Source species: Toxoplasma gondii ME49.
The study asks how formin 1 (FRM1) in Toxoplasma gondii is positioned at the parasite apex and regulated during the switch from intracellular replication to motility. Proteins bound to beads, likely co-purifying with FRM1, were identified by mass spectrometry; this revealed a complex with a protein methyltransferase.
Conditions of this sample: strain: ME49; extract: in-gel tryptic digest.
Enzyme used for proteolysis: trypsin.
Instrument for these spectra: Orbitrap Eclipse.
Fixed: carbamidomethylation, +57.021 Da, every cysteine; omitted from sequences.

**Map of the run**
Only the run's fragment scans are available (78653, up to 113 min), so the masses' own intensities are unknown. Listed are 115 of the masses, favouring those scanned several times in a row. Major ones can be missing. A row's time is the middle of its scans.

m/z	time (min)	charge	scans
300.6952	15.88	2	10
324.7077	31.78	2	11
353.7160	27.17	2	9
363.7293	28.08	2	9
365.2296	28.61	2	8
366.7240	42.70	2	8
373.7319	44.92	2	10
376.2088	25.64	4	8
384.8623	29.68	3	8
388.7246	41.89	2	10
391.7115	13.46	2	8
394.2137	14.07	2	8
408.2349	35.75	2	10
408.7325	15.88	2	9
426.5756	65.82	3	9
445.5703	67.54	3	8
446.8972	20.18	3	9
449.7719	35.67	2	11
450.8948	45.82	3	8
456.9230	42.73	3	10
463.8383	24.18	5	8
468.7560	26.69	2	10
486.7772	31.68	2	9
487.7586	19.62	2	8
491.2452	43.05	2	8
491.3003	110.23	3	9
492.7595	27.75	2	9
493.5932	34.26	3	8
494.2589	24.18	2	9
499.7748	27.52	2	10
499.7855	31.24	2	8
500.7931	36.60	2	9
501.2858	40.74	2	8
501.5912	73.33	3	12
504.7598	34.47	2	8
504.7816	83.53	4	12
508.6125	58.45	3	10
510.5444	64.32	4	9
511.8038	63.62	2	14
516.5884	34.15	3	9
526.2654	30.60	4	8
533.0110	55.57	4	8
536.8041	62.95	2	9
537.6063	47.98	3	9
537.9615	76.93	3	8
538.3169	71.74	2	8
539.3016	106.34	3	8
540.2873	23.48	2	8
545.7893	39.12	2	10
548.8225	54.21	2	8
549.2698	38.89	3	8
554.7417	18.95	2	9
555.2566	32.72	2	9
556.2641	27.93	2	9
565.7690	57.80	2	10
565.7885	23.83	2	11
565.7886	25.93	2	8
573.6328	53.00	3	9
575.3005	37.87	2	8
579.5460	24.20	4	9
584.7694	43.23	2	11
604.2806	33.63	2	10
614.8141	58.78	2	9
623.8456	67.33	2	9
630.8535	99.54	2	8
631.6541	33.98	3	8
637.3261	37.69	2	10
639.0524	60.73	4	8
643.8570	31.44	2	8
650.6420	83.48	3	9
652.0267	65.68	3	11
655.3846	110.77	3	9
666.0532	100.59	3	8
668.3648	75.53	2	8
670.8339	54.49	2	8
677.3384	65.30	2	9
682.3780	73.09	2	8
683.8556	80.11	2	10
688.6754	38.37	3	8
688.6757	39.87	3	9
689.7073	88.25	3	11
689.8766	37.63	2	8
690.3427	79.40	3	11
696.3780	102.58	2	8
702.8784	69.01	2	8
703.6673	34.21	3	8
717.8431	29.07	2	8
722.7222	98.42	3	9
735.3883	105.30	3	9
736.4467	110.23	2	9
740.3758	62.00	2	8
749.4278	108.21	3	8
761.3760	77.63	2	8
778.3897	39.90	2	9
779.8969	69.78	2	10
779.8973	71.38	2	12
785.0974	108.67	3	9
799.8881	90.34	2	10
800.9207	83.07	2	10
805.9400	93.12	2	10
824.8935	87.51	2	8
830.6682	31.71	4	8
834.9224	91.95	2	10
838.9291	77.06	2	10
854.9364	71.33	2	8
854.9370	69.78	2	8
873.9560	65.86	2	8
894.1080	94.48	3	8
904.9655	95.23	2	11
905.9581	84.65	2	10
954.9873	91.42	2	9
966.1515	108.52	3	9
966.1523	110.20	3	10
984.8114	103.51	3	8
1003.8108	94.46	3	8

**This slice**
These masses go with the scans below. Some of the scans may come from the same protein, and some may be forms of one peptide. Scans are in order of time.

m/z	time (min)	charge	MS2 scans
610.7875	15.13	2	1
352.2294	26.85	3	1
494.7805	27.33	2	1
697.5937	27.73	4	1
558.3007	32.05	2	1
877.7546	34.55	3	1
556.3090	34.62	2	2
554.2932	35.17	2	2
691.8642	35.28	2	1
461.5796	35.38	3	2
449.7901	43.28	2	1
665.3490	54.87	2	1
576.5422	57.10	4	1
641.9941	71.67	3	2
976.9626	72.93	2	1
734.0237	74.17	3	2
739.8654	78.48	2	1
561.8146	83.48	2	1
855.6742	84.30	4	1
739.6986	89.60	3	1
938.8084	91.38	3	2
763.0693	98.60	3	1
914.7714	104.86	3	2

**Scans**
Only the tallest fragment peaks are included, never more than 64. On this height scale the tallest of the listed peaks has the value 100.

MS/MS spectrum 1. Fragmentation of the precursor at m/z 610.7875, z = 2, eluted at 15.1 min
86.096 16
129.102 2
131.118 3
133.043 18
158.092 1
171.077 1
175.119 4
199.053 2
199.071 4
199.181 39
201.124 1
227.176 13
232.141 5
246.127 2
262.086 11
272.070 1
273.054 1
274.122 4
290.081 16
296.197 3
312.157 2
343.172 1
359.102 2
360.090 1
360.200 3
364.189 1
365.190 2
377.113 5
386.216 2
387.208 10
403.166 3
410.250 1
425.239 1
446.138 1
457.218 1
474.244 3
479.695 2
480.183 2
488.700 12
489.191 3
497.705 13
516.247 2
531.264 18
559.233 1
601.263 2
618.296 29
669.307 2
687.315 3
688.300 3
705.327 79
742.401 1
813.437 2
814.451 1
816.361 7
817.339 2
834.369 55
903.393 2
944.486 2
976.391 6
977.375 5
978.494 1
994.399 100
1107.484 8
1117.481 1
ID: LLCESSGNQGR
Assignment confidence: firm
From: Leucine rich repeat protein (TGME49_313370, A0A125YQX7)
Matched peaks: y1 175.119, y2 232.141, y3 360.200, y4 474.244, y5 531.264, y6 618.296, y7 705.327, y8 834.369, y9 994.399, y9^2 497.705, y10 1107.484, b2 227.176, b3 387.208, b4 516.247, y1-NH3 158.092, y3-NH3 343.172, y4-NH3 457.218, y6-NH3 601.263, y7-H2O 687.315, y7-NH3 688.300, y8-H2O 816.361, y8-NH3 817.339, y9-H2O 976.391, y9-NH3 977.375, y9-H2O^2 488.700, y9-NH3^2 489.191, a2 199.181, internal LC-CO 246.127, internal CE-CO 262.086, internal CE-H2O 272.070, internal LC 274.122, internal CE 290.081, internal CES-H2O 359.102, internal CES 377.113, internal LCE 403.166, L/I immonium 86.096, C(cam) immonium 133.043

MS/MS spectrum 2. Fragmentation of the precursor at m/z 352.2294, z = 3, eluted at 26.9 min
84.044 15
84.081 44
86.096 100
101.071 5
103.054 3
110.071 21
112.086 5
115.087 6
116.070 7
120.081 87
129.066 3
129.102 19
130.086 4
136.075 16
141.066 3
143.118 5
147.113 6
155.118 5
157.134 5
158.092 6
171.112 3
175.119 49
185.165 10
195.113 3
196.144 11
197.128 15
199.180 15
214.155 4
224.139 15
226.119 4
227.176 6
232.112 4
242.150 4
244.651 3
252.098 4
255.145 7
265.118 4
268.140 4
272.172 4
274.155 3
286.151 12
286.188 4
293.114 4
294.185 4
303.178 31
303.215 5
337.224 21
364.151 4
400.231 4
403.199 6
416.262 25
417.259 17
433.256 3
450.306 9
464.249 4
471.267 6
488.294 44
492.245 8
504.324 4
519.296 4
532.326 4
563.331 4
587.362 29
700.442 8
ID: QLLLVANKR
Assignment confidence: firm
From: Leucine rich repeat protein (TGME49_313370, A0A125YQX7)
Matched peaks: y1 175.119, y2 303.215, y3 417.259, y4 488.294, y4^2 244.651, y5 587.362, y5^2 294.185, y6 700.442, b2 242.150, y1-NH3 158.092, y2-NH3 286.188, y3-NH3 400.231, y4-NH3 471.267, b2-H2O 224.139, b3-H2O 337.224, b4-H2O 450.306, a1 101.071, a2 214.155, internal VA-CO 143.118, internal VA 171.112, internal LL-CO 199.180, internal LL 227.176, Q-NH3 immonium 84.044, K-NH3 immonium 84.081, L/I immonium 86.096, R-NH3 immonium 112.086

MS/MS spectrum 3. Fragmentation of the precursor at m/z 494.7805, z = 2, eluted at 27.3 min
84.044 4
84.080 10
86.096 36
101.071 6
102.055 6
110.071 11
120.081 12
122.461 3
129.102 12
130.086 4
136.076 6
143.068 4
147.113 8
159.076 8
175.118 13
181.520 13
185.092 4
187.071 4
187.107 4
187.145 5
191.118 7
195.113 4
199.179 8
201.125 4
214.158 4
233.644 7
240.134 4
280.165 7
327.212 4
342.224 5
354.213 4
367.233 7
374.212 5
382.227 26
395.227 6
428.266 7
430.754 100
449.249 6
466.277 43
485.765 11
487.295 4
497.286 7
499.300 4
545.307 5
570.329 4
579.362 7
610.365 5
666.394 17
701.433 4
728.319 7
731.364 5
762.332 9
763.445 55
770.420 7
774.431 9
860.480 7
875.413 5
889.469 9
ID: GAPPSLPPPR
Assignment confidence: firm
From: Leucine rich repeat protein (TGME49_313370, A0A125YQX7)
Matched peaks: y1 175.118, y4 466.277, y5 579.362, y6 666.394, y7 763.445, y7^2 382.227, y8^2 430.754, y4-NH3 449.249, a2 101.071, internal PS 185.092, internal PP 195.113, internal SL 201.125, internal PPSL 395.227, L/I immonium 86.096

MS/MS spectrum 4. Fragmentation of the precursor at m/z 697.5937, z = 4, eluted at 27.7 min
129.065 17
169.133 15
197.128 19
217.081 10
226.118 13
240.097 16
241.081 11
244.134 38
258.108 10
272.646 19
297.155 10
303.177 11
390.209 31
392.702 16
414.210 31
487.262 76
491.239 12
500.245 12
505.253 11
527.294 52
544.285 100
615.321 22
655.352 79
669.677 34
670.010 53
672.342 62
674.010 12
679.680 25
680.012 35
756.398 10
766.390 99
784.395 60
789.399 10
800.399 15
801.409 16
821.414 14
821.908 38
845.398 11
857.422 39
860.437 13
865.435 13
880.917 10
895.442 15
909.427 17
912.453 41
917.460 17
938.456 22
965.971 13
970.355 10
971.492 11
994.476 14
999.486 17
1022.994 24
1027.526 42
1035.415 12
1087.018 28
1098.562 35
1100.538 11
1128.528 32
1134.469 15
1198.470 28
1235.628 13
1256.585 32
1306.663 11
ID: RQELQEQSEQPQAHAGLGGAGAGPSAGR
Assignment confidence: firm
From: Leucine rich repeat protein (TGME49_313370, A0A125YQX7)
Matched peaks: y3 303.177, y4 390.209, y5 487.262, y5^2 244.134, y6 544.285, y6^2 272.646, y7 615.321, y8 672.342, y10 800.399, y11 857.422, y13 1027.526, y14 1098.562, y15 1235.628, y16 1306.663, y18^2 766.390, y21^2 938.456, b3 414.210, b4 527.294, b5 655.352, b6 784.395, b6^2 392.702, b7 912.453, b8 999.486, b8^2 500.245, b9 1128.528, b10 1256.585, b14^2 845.398, b15^2 880.917, b16^2 909.427, b17^2 965.971, b18^2 994.476, b19^2 1022.994, b21^2 1087.018, y19-H2O^2 821.414, y19-NH3^2 821.908, b8-H2O^2 491.239, a6 756.398, a8 971.492, a9 1100.538, internal AG 129.065, internal SE 217.081, internal QP 226.118, internal QE-H2O 240.097, internal QE 258.108, internal PQA 297.155, internal PQAHA 505.253

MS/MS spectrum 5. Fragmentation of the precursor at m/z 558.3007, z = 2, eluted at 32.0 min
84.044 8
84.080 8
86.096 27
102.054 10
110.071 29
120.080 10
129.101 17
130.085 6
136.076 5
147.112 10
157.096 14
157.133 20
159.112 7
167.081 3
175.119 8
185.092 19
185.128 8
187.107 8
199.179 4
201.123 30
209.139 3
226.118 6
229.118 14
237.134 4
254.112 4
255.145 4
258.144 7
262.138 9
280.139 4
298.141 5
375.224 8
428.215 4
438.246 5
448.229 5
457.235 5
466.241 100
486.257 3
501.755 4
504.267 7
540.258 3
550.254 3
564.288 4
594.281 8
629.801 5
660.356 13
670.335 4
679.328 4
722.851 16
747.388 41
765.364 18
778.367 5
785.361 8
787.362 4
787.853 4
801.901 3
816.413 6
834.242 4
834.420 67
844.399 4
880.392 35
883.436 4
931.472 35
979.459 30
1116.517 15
ID: LAPSSGVEIDK
Assignment confidence: firm
From: Leucine rich repeat protein (TGME49_313370, A0A125YQX7)
Matched peaks: y1 147.112, y2 262.138, y3 375.224, y4 504.267, y6 660.356, y7 747.388, y8 834.420, y9 931.472, y9^2 466.241, y10^2 501.755, b2 185.128, y1-H2O 129.101, y1-NH3 130.085, y4-H2O 486.257, y8-H2O 816.413, y9-H2O^2 457.235, a2 157.133, internal GV 157.096, internal PS-H2O 167.081, internal PS 185.092, internal VE-CO 201.123, internal VE 229.118, internal PSSGV 428.215, E-H2O immonium 84.044, K-NH3 immonium 84.080, L/I immonium 86.096, E immonium 102.054

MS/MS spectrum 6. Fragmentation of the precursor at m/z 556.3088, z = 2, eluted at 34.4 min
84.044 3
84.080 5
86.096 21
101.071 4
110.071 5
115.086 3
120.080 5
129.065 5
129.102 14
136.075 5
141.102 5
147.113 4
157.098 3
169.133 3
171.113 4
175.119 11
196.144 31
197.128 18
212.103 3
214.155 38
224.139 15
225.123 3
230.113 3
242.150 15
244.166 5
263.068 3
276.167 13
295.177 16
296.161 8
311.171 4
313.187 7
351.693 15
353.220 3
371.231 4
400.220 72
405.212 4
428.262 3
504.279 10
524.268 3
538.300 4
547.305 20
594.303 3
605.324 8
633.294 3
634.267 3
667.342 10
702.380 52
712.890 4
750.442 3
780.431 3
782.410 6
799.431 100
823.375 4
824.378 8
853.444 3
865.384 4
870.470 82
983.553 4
ID: QIAPPTVETR
Assignment confidence: firm
From: Leucine rich repeat protein (TGME49_313370, A0A125YQX7)
Matched peaks: y1 175.119, y2 276.167, y3 405.212, y4 504.279, y5 605.324, y6 702.380, y6^2 351.693, y7 799.431, y7^2 400.220, y8 870.470, y9 983.553, b2 242.150, b3 313.187, y7-NH3 782.410, y8-NH3 853.444, b2-H2O 224.139, b2-NH3 225.123, b3-H2O 295.177, b3-NH3 296.161, a1 101.071, a2 214.155, precursor-H2O^2 547.305, internal PPTVE 524.268, E-H2O immonium 84.044, L/I immonium 86.096

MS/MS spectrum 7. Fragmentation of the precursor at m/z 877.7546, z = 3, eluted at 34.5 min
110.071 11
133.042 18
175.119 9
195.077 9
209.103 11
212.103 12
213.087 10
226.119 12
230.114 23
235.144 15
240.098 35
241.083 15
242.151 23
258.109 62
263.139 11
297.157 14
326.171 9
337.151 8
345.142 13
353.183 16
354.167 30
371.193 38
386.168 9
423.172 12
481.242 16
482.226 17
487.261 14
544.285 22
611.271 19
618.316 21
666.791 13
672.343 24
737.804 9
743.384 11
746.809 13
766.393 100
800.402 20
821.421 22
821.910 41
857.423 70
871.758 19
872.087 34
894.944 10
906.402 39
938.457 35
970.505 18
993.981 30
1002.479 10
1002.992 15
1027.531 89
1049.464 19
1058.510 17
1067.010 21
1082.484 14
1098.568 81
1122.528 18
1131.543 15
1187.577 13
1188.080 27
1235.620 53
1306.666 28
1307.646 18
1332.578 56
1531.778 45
Relative to scan 4, this peptide measures about 156.10 Da lighter. Shared peaks include that scan's y10, y11, y13, y14, y15, y16, y18^2 and y21^2. Moved by the same mass: that scan's b3 to 258.109 (b2 here), b4 to 371.193 (b3 here).
ID: QELQEQSEQPQAHAGLGGAGAGPSAGR
Assignment confidence: firm
From: Leucine rich repeat protein (TGME49_313370, A0A125YQX7)
Matched peaks: y1 175.119, y5 487.261, y6 544.285, y8 672.343, y9 743.384, y10 800.402, y11 857.423, y12 970.505, y13 1027.531, y14 1098.568, y15 1235.620, y15^2 618.316, y16 1306.666, y18 1531.778, y18^2 766.393, y20^2 894.944, y21^2 938.457, y22^2 1002.479, y23^2 1067.010, y25^2 1187.577, b2 258.109, b3 371.193, y19-H2O^2 821.421, y19-NH3^2 821.910, y22-NH3^2 993.981, y24-NH3^2 1122.528, b2-H2O 240.098, b2-NH3 241.083, b3-H2O 353.183, b3-NH3 354.167, b4-H2O 481.242, b4-NH3 482.226, b5-NH3 611.271, b9-H2O 1082.484, a2 230.114, precursor-H2O^3 871.758, precursor-NH3^3 872.087, internal AH 209.103, internal QP 226.119, internal LQ 242.151, internal PQA 297.157, internal EQS 345.142, internal QEQ 386.168, H immonium 110.071, y25^2 13C 1188.080

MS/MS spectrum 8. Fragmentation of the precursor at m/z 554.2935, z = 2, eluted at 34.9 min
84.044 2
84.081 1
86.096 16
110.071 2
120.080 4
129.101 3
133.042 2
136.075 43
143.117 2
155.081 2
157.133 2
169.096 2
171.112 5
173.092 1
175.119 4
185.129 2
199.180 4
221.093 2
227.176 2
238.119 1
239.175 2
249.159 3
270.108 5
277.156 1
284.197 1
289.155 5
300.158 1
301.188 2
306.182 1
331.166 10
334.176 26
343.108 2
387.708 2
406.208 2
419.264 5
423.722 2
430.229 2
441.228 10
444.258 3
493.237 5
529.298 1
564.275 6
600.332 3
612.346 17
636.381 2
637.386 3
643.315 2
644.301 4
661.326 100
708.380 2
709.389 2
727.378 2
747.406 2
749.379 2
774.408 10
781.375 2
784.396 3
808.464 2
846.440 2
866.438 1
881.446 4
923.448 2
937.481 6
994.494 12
ID: IGYLPASGSSR
Assignment confidence: firm
From: Leucine rich repeat protein (TGME49_313370, A0A125YQX7)
Matched peaks: y1 175.119, y4 406.208, y5 493.237, y6 564.275, y7 661.326, y7^2 331.166, y8 774.408, y8^2 387.708, y9 937.481, y10 994.494, b2 171.112, b3 334.176, b9 846.440, y5-H2O^2 238.119, y7-H2O 643.315, y7-NH3 644.301, a2 143.117, a3 306.182, internal PA 169.096, internal GY 221.093, internal YL-CO 249.159, internal YL 277.156, L/I immonium 86.096, Y immonium 136.075
Probably co-isolated: LIPGDPAPATR [z=2] - b2 227.176, y4 444.258, y6 612.346, y7 727.378, y8 784.396, y9 881.446

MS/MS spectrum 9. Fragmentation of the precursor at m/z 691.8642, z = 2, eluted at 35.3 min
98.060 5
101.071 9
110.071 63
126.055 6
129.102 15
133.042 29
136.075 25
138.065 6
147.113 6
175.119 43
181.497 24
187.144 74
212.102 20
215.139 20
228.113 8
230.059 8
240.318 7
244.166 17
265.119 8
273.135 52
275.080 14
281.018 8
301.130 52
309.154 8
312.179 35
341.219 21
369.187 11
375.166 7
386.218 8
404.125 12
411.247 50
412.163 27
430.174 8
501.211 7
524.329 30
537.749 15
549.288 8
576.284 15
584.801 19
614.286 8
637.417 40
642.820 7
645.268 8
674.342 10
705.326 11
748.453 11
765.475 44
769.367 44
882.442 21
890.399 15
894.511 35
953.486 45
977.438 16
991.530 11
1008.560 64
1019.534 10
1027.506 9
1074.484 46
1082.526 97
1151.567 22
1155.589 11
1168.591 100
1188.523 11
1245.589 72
ID: TLCNEQLIVHR
Assignment confidence: firm
From: Leucine rich repeat protein (TGME49_313370, A0A125YQX7)
Matched peaks: y1 175.119, y2 312.179, y3 411.247, y4 524.329, y5 637.417, y6 765.475, y7 894.511, y8 1008.560, y9 1168.591, y9^2 584.801, b2 215.139, b3 375.166, y6-NH3 748.453, y8-NH3 991.530, y9-NH3 1151.567, y9-NH3^2 576.284, a2 187.144, internal CN 275.080, internal CNE 404.125, Q immonium 101.071, H immonium 110.071, C(cam) immonium 133.042

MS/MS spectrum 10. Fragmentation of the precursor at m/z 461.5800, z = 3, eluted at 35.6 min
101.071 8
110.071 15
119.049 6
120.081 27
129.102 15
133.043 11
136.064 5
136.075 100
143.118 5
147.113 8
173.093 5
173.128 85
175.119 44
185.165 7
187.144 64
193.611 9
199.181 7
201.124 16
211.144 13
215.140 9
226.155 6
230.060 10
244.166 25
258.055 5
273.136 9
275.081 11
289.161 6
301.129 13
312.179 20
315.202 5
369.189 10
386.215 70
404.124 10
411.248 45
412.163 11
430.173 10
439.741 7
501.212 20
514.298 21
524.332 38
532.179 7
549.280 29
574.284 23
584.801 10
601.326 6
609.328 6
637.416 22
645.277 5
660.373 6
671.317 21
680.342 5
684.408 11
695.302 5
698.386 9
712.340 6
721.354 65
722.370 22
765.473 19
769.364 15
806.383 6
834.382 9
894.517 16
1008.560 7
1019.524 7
Same neutral mass as scan 9, at another charge and at about the same time. The peaks in common include scan 9's y2, y3, y4, y5, y6, y7, y8 and y9^2.
ID: TLCNEQLIVHR
Assignment confidence: firm
From: Leucine rich repeat protein (TGME49_313370, A0A125YQX7)
Matched peaks: y1 175.119, y2 312.179, y3 411.248, y4 524.332, y5 637.416, y6 765.473, y7 894.517, y8 1008.560, y9^2 584.801, b2 215.140, a2 187.144, internal CNE 404.124, internal CNEQ 532.179, Q immonium 101.071, H immonium 110.071, C(cam) immonium 133.043
Probably co-isolated: HYEALGYYPNR [z=3] - y2 289.161, b2 301.129, y3 386.215, b3 430.173, b4 501.212, y4 549.280, b6 671.317, y5 712.340, y6 769.364, b7 834.382

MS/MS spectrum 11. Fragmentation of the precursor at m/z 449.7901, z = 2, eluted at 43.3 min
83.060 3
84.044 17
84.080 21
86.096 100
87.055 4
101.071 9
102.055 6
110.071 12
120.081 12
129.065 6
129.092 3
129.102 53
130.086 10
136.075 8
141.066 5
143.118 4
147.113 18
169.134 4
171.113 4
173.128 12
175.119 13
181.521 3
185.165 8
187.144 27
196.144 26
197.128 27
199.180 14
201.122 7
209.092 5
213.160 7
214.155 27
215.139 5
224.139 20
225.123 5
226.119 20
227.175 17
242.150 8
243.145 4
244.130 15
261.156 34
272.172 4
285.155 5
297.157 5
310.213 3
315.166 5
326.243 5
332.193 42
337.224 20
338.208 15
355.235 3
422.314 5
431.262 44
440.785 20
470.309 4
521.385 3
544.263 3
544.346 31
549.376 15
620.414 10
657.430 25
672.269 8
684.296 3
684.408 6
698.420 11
Compared with scan 2, the neutral mass is about 156.10 Da lighter. Recurring here: scan 2's b2. Shifted by that mass: scan 2's y2 to 147.113 (y1 here), y3 to 261.156 (y2 here), y4 to 332.193 (y3 here), y5 to 431.262 (y4 here), y6 to 544.346 (y5 here).
ID: QLLLVANK
Assignment confidence: firm
From: Leucine rich repeat protein (TGME49_313370, A0A125YQX7)
Matched peaks: y1 147.113, y2 261.156, y3 332.193, y4 431.262, y5 544.346, y6 657.430, b2 242.150, b3 355.235, y1-H2O 129.102, y1-NH3 130.086, y2-H2O 243.145, y2-NH3 244.130, y3-NH3 315.166, b2-H2O 224.139, b2-NH3 225.123, b3-H2O 337.224, b3-NH3 338.208, b5-H2O 549.376, b6-H2O 620.414, a1 101.071, a2 214.155, precursor-H2O^2 440.785, internal VA-CO 143.118, internal VA 171.113, internal LV-CO 185.165, internal LL-CO 199.180, internal LV 213.160, internal LL 227.175, internal VAN 285.155, internal LLV 326.243, Q-NH3 immonium 84.044, K-NH3 immonium 84.080, L/I immonium 86.096, N immonium 87.055

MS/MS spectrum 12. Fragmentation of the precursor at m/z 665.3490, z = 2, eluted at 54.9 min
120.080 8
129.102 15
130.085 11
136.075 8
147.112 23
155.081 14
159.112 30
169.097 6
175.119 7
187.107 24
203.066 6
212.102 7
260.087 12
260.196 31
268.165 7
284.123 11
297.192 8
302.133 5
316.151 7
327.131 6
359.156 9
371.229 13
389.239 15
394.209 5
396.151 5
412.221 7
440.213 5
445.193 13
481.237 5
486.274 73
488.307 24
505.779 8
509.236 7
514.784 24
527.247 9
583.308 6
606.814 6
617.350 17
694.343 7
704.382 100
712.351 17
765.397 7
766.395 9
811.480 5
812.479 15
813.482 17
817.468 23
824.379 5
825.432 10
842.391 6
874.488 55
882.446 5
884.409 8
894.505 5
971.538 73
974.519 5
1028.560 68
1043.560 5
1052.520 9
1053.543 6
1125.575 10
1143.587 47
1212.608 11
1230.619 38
ID: VSDGPGLSEVEIK
Assignment confidence: firm
From: Leucine rich repeat protein (TGME49_313370, A0A125YQX7)
Matched peaks: y1 147.112, y2 260.196, y3 389.239, y4 488.307, y5 617.350, y6 704.382, y7 817.468, y8 874.488, y9 971.538, y9^2 486.274, y10 1028.560, y10^2 514.784, y11 1143.587, y12 1230.619, b2 187.107, b3 302.133, b4 359.156, b9 842.391, y1-H2O 129.102, y1-NH3 130.085, y3-H2O 371.229, y10-H2O^2 505.779, y11-H2O 1125.575, y12-H2O 1212.608, y12-H2O^2 606.814, b2-H2O 169.097, b3-H2O 284.123, b9-H2O 824.379, a2 159.112, internal GP 155.081, internal SD 203.066, internal GPG 212.102, internal SDG 260.087, internal PGL 268.165, internal SEV 316.151, internal DGPG 327.131, internal SEVE 445.193, internal PGLSEV 583.308

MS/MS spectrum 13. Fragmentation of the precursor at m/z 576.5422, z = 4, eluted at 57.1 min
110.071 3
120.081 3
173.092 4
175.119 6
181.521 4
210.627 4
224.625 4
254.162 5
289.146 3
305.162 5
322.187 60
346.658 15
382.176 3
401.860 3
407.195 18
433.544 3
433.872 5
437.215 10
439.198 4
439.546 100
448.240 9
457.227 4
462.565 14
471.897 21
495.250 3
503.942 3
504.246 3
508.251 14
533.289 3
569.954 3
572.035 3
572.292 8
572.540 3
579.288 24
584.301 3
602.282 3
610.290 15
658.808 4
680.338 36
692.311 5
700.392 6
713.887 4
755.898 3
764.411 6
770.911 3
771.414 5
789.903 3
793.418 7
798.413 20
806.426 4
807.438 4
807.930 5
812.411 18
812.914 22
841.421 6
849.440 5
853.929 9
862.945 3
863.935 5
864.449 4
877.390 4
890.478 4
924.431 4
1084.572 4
ID: RPGHEDANWRPPPLTAADFR
Assignment confidence: firm
From: Leucine rich repeat protein (TGME49_313370, A0A125YQX7)
Matched peaks: y1 175.119, y2 322.187, y3 437.215, y4 508.251, y5 579.288, y6 680.338, y7 793.418, y8 890.478, y10 1084.572, y12^2 713.887, y13^2 770.911, y14^2 806.426, y15^2 863.935, b2 254.162, b4 448.240, b4^2 224.625, b5^2 289.146, b6 692.311, b6^2 346.658, b7^2 382.176, b8 877.390, b8^2 439.198, b10^2 610.290, b10^3 407.195, b11^2 658.808, b11^3 439.546, b12^3 471.897, b13^3 504.246, b14^2 812.411, b15^2 862.945, y2-NH3 305.162, b15-H2O^2 853.929, precursor-H2O^4 572.035, precursor-NH3^4 572.292, internal TA 173.092, internal NWR 457.227, H immonium 110.071, F immonium 120.081, precursor-NH3^4 13C 572.540, y13^2 13C 771.414, b14^2 13C 812.914

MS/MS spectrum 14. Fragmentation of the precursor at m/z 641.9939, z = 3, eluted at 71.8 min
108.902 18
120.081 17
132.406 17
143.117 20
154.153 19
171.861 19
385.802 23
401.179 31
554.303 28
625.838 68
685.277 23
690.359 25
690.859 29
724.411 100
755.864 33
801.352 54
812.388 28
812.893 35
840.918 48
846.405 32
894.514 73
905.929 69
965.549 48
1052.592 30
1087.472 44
ID: HGGFSSLDASAGLGLLHER
Assignment confidence: good
From: Leucine rich repeat protein (TGME49_313370, A0A125YQX7)
Matched peaks: y4 554.303, y6 724.411, y8 894.514, y9 965.549, y10 1052.592, b8 801.352, b8^2 401.179, b12 1087.472, F immonium 120.081

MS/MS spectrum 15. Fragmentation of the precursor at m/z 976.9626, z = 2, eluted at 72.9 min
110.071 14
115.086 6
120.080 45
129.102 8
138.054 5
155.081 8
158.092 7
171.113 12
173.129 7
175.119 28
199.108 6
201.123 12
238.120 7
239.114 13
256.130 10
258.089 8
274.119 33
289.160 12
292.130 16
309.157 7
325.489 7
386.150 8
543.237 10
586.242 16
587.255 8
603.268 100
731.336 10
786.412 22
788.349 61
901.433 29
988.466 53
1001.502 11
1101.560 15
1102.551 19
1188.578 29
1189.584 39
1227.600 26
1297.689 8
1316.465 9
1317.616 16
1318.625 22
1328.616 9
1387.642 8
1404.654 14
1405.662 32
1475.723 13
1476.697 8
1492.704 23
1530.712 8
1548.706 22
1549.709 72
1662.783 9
ID: GSFLGSSESLSLGQPGCGGR
Assignment confidence: firm
From: Leucine rich repeat protein (TGME49_313370, A0A125YQX7)
Matched peaks: y1 175.119, y3 289.160, y6 603.268, y7 731.336, y8 788.349, y9 901.433, y10 988.466, y11 1101.560, y12 1188.578, y13 1317.616, y14 1404.654, y16 1548.706, b3 292.130, y1-NH3 158.092, y6-NH3 586.242, y14-NH3 1387.642, y16-H2O 1530.712, b3-H2O 274.119, internal PG 155.081, internal LG 171.113, internal SL-CO 173.129, internal SL 201.123, F immonium 120.080, y12 13C 1189.584, y13 13C 1318.625

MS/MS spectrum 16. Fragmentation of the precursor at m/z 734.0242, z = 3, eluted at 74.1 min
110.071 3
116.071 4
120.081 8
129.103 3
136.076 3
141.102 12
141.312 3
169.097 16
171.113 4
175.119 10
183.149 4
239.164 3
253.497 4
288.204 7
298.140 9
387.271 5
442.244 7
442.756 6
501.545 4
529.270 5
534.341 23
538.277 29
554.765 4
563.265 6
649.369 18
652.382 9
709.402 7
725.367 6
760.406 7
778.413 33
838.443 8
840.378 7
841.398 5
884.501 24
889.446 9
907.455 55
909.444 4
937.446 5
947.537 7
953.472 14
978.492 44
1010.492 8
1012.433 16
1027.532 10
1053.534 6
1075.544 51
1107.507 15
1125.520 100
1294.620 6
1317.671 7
ID: LGDRPLGEDGDPAEEDFVLR
Assignment confidence: firm
From: Leucine rich repeat protein (TGME49_313370, A0A125YQX7)
Matched peaks: y1 175.119, y2 288.204, y3 387.271, y4 534.341, y5 649.369, y6 778.413, y7 907.455, y8 978.492, y9 1075.544, y9^2 538.277, b2 171.113, b4 442.244, b6 652.382, b7 709.402, b8 838.443, b9 953.472, b10 1010.492, b11 1125.520, b11^2 563.265, y6-H2O 760.406, y7-H2O 889.446, y9-H2O^2 529.270, b11-H2O 1107.507, internal PA-CO 141.102, internal PA 169.097, internal PAE 298.140, F immonium 120.081

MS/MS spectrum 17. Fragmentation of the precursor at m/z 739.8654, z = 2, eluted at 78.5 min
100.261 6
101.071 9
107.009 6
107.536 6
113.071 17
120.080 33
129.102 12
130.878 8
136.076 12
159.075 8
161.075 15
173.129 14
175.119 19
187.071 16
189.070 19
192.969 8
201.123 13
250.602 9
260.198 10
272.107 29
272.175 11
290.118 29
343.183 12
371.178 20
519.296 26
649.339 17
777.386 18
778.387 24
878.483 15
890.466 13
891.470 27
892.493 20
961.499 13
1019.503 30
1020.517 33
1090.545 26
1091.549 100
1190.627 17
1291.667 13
ID: GMTVAELEEMQLK
Assignment confidence: firm
From: Leucine rich repeat protein (TGME49_313370, A0A125YQX7)
Matched peaks: y2 260.198, y4 519.296, y6 777.386, y7 890.466, y8 1019.503, y9 1090.545, b2 189.070, b3 290.118, y1-H2O 129.102, b3-H2O 272.107, b4-H2O 371.178, a2 161.075, Q immonium 101.071

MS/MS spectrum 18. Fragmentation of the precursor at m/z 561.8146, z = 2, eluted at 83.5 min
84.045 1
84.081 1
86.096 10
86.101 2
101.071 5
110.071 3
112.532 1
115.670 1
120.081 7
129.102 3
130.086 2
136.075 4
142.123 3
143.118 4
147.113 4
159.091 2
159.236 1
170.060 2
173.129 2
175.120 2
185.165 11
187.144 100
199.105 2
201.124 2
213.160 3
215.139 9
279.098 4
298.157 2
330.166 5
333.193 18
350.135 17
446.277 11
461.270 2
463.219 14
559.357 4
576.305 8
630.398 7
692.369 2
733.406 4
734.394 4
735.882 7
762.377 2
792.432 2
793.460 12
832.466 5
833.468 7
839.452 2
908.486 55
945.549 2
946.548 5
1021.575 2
ID: TIDYALLWK
Assignment confidence: firm
From: Leucine rich repeat protein (TGME49_313370, A0A125YQX7)
Matched peaks: y1 147.113, y2 333.193, y3 446.277, y4 559.357, y5 630.398, y6 793.460, y7 908.486, y8 1021.575, b2 215.139, b3 330.166, y1-H2O 129.102, y1-NH3 130.086, a2 187.144, internal DY 279.098, internal DYA 350.135, internal IDYA 463.219, K-NH3 immonium 84.081, L/I immonium 86.096, Y immonium 136.075, W immonium 159.091

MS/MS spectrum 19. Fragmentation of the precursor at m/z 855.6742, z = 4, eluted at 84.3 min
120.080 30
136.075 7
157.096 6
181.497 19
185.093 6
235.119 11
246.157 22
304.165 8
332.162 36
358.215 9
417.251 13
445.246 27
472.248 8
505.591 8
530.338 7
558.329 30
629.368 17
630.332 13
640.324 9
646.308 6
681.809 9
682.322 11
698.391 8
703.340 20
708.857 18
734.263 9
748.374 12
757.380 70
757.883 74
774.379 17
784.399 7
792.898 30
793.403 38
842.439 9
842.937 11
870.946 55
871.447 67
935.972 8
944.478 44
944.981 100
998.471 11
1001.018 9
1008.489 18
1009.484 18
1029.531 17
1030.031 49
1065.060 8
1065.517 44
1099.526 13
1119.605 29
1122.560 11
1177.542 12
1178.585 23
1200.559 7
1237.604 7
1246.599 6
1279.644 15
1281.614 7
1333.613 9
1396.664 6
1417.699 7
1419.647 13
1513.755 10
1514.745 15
ID: SPFLLASGSSDDNAGLFGVAPHTLGPHAGSSPEAR
Assignment confidence: firm
From: Leucine rich repeat protein (TGME49_313370, A0A125YQX7)
Matched peaks: y2 246.157, y4 472.248, y7 703.340, y8 774.379, y10 1008.489, y11 1065.517, y12 1178.585, y13 1279.644, y13^2 640.324, y14^2 708.857, y15 1513.755, y15^2 757.380, y16^2 792.898, y17^2 842.439, y18^2 870.946, y19^2 944.478, y20^2 1001.018, y21^2 1029.531, y22^2 1065.060, b2 185.093, b3 332.162, b4 445.246, b5 558.329, b6 629.368, b12 1177.542, b15 1419.647, y19-NH3^2 935.972, b7-H2O 698.391, b26-NH3^2 1246.599, b32-NH3^2 1514.745, a2 157.096, a3 304.165, a4 417.251, a5 530.338, internal PH 235.119, internal PFL 358.215, F immonium 120.080, y15^2 13C 757.883, y16^2 13C 793.403, y17^2 13C 842.937, y18^2 13C 871.447, y10 13C 1009.484

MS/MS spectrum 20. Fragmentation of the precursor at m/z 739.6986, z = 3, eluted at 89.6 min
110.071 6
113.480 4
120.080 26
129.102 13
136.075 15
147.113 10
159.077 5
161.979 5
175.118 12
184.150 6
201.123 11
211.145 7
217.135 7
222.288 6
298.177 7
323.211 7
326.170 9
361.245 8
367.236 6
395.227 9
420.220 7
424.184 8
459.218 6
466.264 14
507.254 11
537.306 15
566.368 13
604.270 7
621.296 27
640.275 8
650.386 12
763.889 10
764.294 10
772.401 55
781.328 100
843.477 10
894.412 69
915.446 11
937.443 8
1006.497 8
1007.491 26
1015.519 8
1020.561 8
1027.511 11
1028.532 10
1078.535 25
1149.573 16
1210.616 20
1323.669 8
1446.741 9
ID: GNSSLTNPPSLAALLCNSSGTR
Assignment confidence: good
From: Leucine rich repeat protein (TGME49_313370, A0A125YQX7)
Matched peaks: y1 175.118, y4 420.220, y5 507.254, y6 621.296, y7 781.328, y8 894.412, y9 1007.491, y10 1078.535, y11 1149.573, y14 1446.741, y15^2 772.401, b5 459.218, b13 1210.616, y6-NH3 604.270, y15-NH3^2 763.889, b10-H2O 937.443, internal GT 159.077, internal SL 201.123, internal PSL 298.177, internal PPSL 395.227, internal PPSLA 466.264, internal PPSLAA 537.306

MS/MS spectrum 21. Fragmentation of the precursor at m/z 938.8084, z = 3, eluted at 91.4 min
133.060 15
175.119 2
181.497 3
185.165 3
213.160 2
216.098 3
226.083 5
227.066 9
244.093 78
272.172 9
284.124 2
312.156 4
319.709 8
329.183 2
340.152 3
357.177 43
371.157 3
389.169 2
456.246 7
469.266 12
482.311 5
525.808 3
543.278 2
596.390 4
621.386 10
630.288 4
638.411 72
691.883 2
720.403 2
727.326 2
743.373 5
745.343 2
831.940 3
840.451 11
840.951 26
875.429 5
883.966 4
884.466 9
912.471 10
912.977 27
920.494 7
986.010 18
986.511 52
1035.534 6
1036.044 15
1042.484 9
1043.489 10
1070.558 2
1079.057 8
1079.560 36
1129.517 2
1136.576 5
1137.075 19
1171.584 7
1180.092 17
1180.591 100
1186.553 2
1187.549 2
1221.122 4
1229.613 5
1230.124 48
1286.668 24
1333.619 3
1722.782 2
ID: DQLVSDSVFGSPGSGPAYLPSDPLRPR
Assignment confidence: firm
From: Leucine rich repeat protein (TGME49_313370, A0A125YQX7)
Matched peaks: y1 175.119, y2 272.172, y5 638.411, y5^2 319.709, y8^2 469.266, y9^2 525.808, y16^2 840.451, y17^2 883.966, y18^2 912.471, y19^2 986.010, y20^2 1035.534, y21^2 1079.057, y22^2 1136.576, y23^2 1180.092, y24^2 1229.613, b2 244.093, b3 357.177, b4 456.246, b5 543.278, b7 745.343, y5-NH3 621.386, y8-NH3 920.494, y16-NH3^2 831.940, y21-NH3^2 1070.558, y23-NH3^2 1171.584, y24-NH3^2 1221.122, b2-H2O 226.083, b2-NH3 227.066, b3-NH3 340.152, b7-H2O 727.326, a2 216.098, a3 329.183, internal LV-CO 185.165, internal LV 213.160, internal VSDS 389.169, y17^2 13C 884.466

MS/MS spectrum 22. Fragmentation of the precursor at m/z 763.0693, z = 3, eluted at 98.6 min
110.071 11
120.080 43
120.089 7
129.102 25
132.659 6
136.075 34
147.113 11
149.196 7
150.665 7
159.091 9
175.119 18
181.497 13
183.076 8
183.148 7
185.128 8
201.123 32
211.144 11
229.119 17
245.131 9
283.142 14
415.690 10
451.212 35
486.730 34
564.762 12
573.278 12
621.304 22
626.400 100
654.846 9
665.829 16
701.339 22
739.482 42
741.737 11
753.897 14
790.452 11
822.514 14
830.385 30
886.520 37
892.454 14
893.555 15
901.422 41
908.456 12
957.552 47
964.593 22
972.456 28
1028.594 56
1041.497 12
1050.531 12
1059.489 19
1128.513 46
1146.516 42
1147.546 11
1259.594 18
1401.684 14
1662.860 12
ID: RGPFDAGEAASSLAAM[Oxidation]LPLLQR
Assignment confidence: firm
From: Leucine rich repeat protein (TGME49_313370, A0A125YQX7)
Matched peaks: y1 175.119, y5 626.400, y6 739.482, y7 886.520, y8 957.552, y9 1028.594, b5 573.278, b7 701.339, b8 830.385, b8^2 415.690, b9 901.422, b9^2 451.212, b10 972.456, b10^2 486.730, b11 1059.489, b12 1146.516, b13 1259.594, b14^2 665.829, b15 1401.684, y8-CH4SO 893.555, y9-CH4SO 964.593, b12-H2O 1128.513, b12-H2O^2 564.762, b13-H2O^2 621.304, precursor-CH4SO^3 741.737, internal LP-CO 183.148, internal LA 185.128, internal SL 201.123, internal LP 211.144, internal PF 245.131, F immonium 120.080

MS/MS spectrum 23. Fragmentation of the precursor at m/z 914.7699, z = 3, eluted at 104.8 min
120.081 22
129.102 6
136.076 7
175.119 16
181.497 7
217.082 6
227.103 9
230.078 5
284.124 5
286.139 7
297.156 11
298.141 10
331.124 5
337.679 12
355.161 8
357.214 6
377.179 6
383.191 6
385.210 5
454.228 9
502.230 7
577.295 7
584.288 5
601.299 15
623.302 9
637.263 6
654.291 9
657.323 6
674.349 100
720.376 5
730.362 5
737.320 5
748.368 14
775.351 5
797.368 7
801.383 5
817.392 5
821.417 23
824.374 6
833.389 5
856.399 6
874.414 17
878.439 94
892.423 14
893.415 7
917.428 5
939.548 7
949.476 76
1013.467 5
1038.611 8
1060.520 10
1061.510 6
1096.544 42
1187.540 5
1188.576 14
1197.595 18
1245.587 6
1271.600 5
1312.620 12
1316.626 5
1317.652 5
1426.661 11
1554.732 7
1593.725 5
ID: VGPEAFFGSPAQGANDTFAGFPSLSDR
Assignment confidence: firm
From: Leucine rich repeat protein (TGME49_313370, A0A125YQX7)
Matched peaks: y1 175.119, y3 377.179, y5 577.295, y6 674.349, y6^2 337.679, y7 821.417, y8 878.439, y9 949.476, y10 1096.544, y11 1197.595, y12 1312.620, y13 1426.661, y15 1554.732, b4 383.191, b5 454.228, b6 601.299, b7 748.368, b9 892.423, b11 1060.520, b12 1188.576, b13 1245.587, b14 1316.626, y6-NH3 657.323, y16-NH3^2 833.389, y18-NH3^2 917.428, b7-H2O 730.362, b9-H2O 874.414, a2 129.102, a7 720.376, internal DT 217.082, internal PE 227.103, internal ND 230.078, internal GPE 284.124, internal PAQ 297.156, internal PEA 298.141, internal NDT 331.124, internal GPEA 355.161, internal PSLS 385.210, F immonium 120.081

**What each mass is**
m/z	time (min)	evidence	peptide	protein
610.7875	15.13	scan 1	LLCESSGNQGR	Leucine rich repeat protein (A0A125YQX7)
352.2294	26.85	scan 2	QLLLVANKR	Leucine rich repeat protein (A0A125YQX7)
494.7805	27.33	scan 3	GAPPSLPPPR	Leucine rich repeat protein (A0A125YQX7)
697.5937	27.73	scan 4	RQELQEQSEQPQAHAGLGGAGAGPSAGR	Leucine rich repeat protein (A0A125YQX7)
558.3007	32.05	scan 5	LAPSSGVEIDK	Leucine rich repeat protein (A0A125YQX7)
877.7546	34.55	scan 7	QELQEQSEQPQAHAGLGGAGAGPSAGR	Leucine rich repeat protein (A0A125YQX7)
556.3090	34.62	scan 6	QIAPPTVETR	Leucine rich repeat protein (A0A125YQX7)
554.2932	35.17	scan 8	IGYLPASGSSR	Leucine rich repeat protein (A0A125YQX7)
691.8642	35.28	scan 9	TLCNEQLIVHR	Leucine rich repeat protein (A0A125YQX7)
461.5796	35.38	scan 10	TLCNEQLIVHR	Leucine rich repeat protein (A0A125YQX7)
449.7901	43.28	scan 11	QLLLVANK	Leucine rich repeat protein (A0A125YQX7)
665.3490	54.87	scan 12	VSDGPGLSEVEIK	Leucine rich repeat protein (A0A125YQX7)
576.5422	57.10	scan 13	RPGHEDANWRPPPLTAADFR	Leucine rich repeat protein (A0A125YQX7)
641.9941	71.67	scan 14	HGGFSSLDASAGLGLLHER	Leucine rich repeat protein (A0A125YQX7)
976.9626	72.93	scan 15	GSFLGSSESLSLGQPGCGGR	Leucine rich repeat protein (A0A125YQX7)
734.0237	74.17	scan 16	LGDRPLGEDGDPAEEDFVLR	Leucine rich repeat protein (A0A125YQX7)
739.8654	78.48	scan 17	GMTVAELEEMQLK	Leucine rich repeat protein (A0A125YQX7)
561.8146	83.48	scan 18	TIDYALLWK	Leucine rich repeat protein (A0A125YQX7)
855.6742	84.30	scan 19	SPFLLASGSSDDNAGLFGVAPHTLGPHAGSSPEAR	Leucine rich repeat protein (A0A125YQX7)
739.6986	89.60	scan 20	GNSSLTNPPSLAALLCNSSGTR	Leucine rich repeat protein (A0A125YQX7)
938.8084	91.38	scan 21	DQLVSDSVFGSPGSGPAYLPSDPLRPR	Leucine rich repeat protein (A0A125YQX7)
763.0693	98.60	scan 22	RGPFDAGEAASSLAAM[Oxidation]LPLLQR	Leucine rich repeat protein (A0A125YQX7)
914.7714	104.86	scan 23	VGPEAFFGSPAQGANDTFAGFPSLSDR	Leucine rich repeat protein (A0A125YQX7)

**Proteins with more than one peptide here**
- Scans 1, 2, 3, 4, 5, 6, 7, 8, 9, 10, 11, 12, 13, 14, 15, 16, 17, 18, 19, 20, 21, 22 and 23: 22 peptides of Leucine rich repeat protein (TGME49_313370, A0A125YQX7). These scans cover residues 637-647, 690-700, 745-764, 882-890, 925-934, 972-991, 1006-1043, 1083-1101, 1132-1180, 1216-1228, 1272-1328, 1332-1351, 1378-1390, 1409-1419, 1452-1487 and 1530-1539 of its 1687 residues.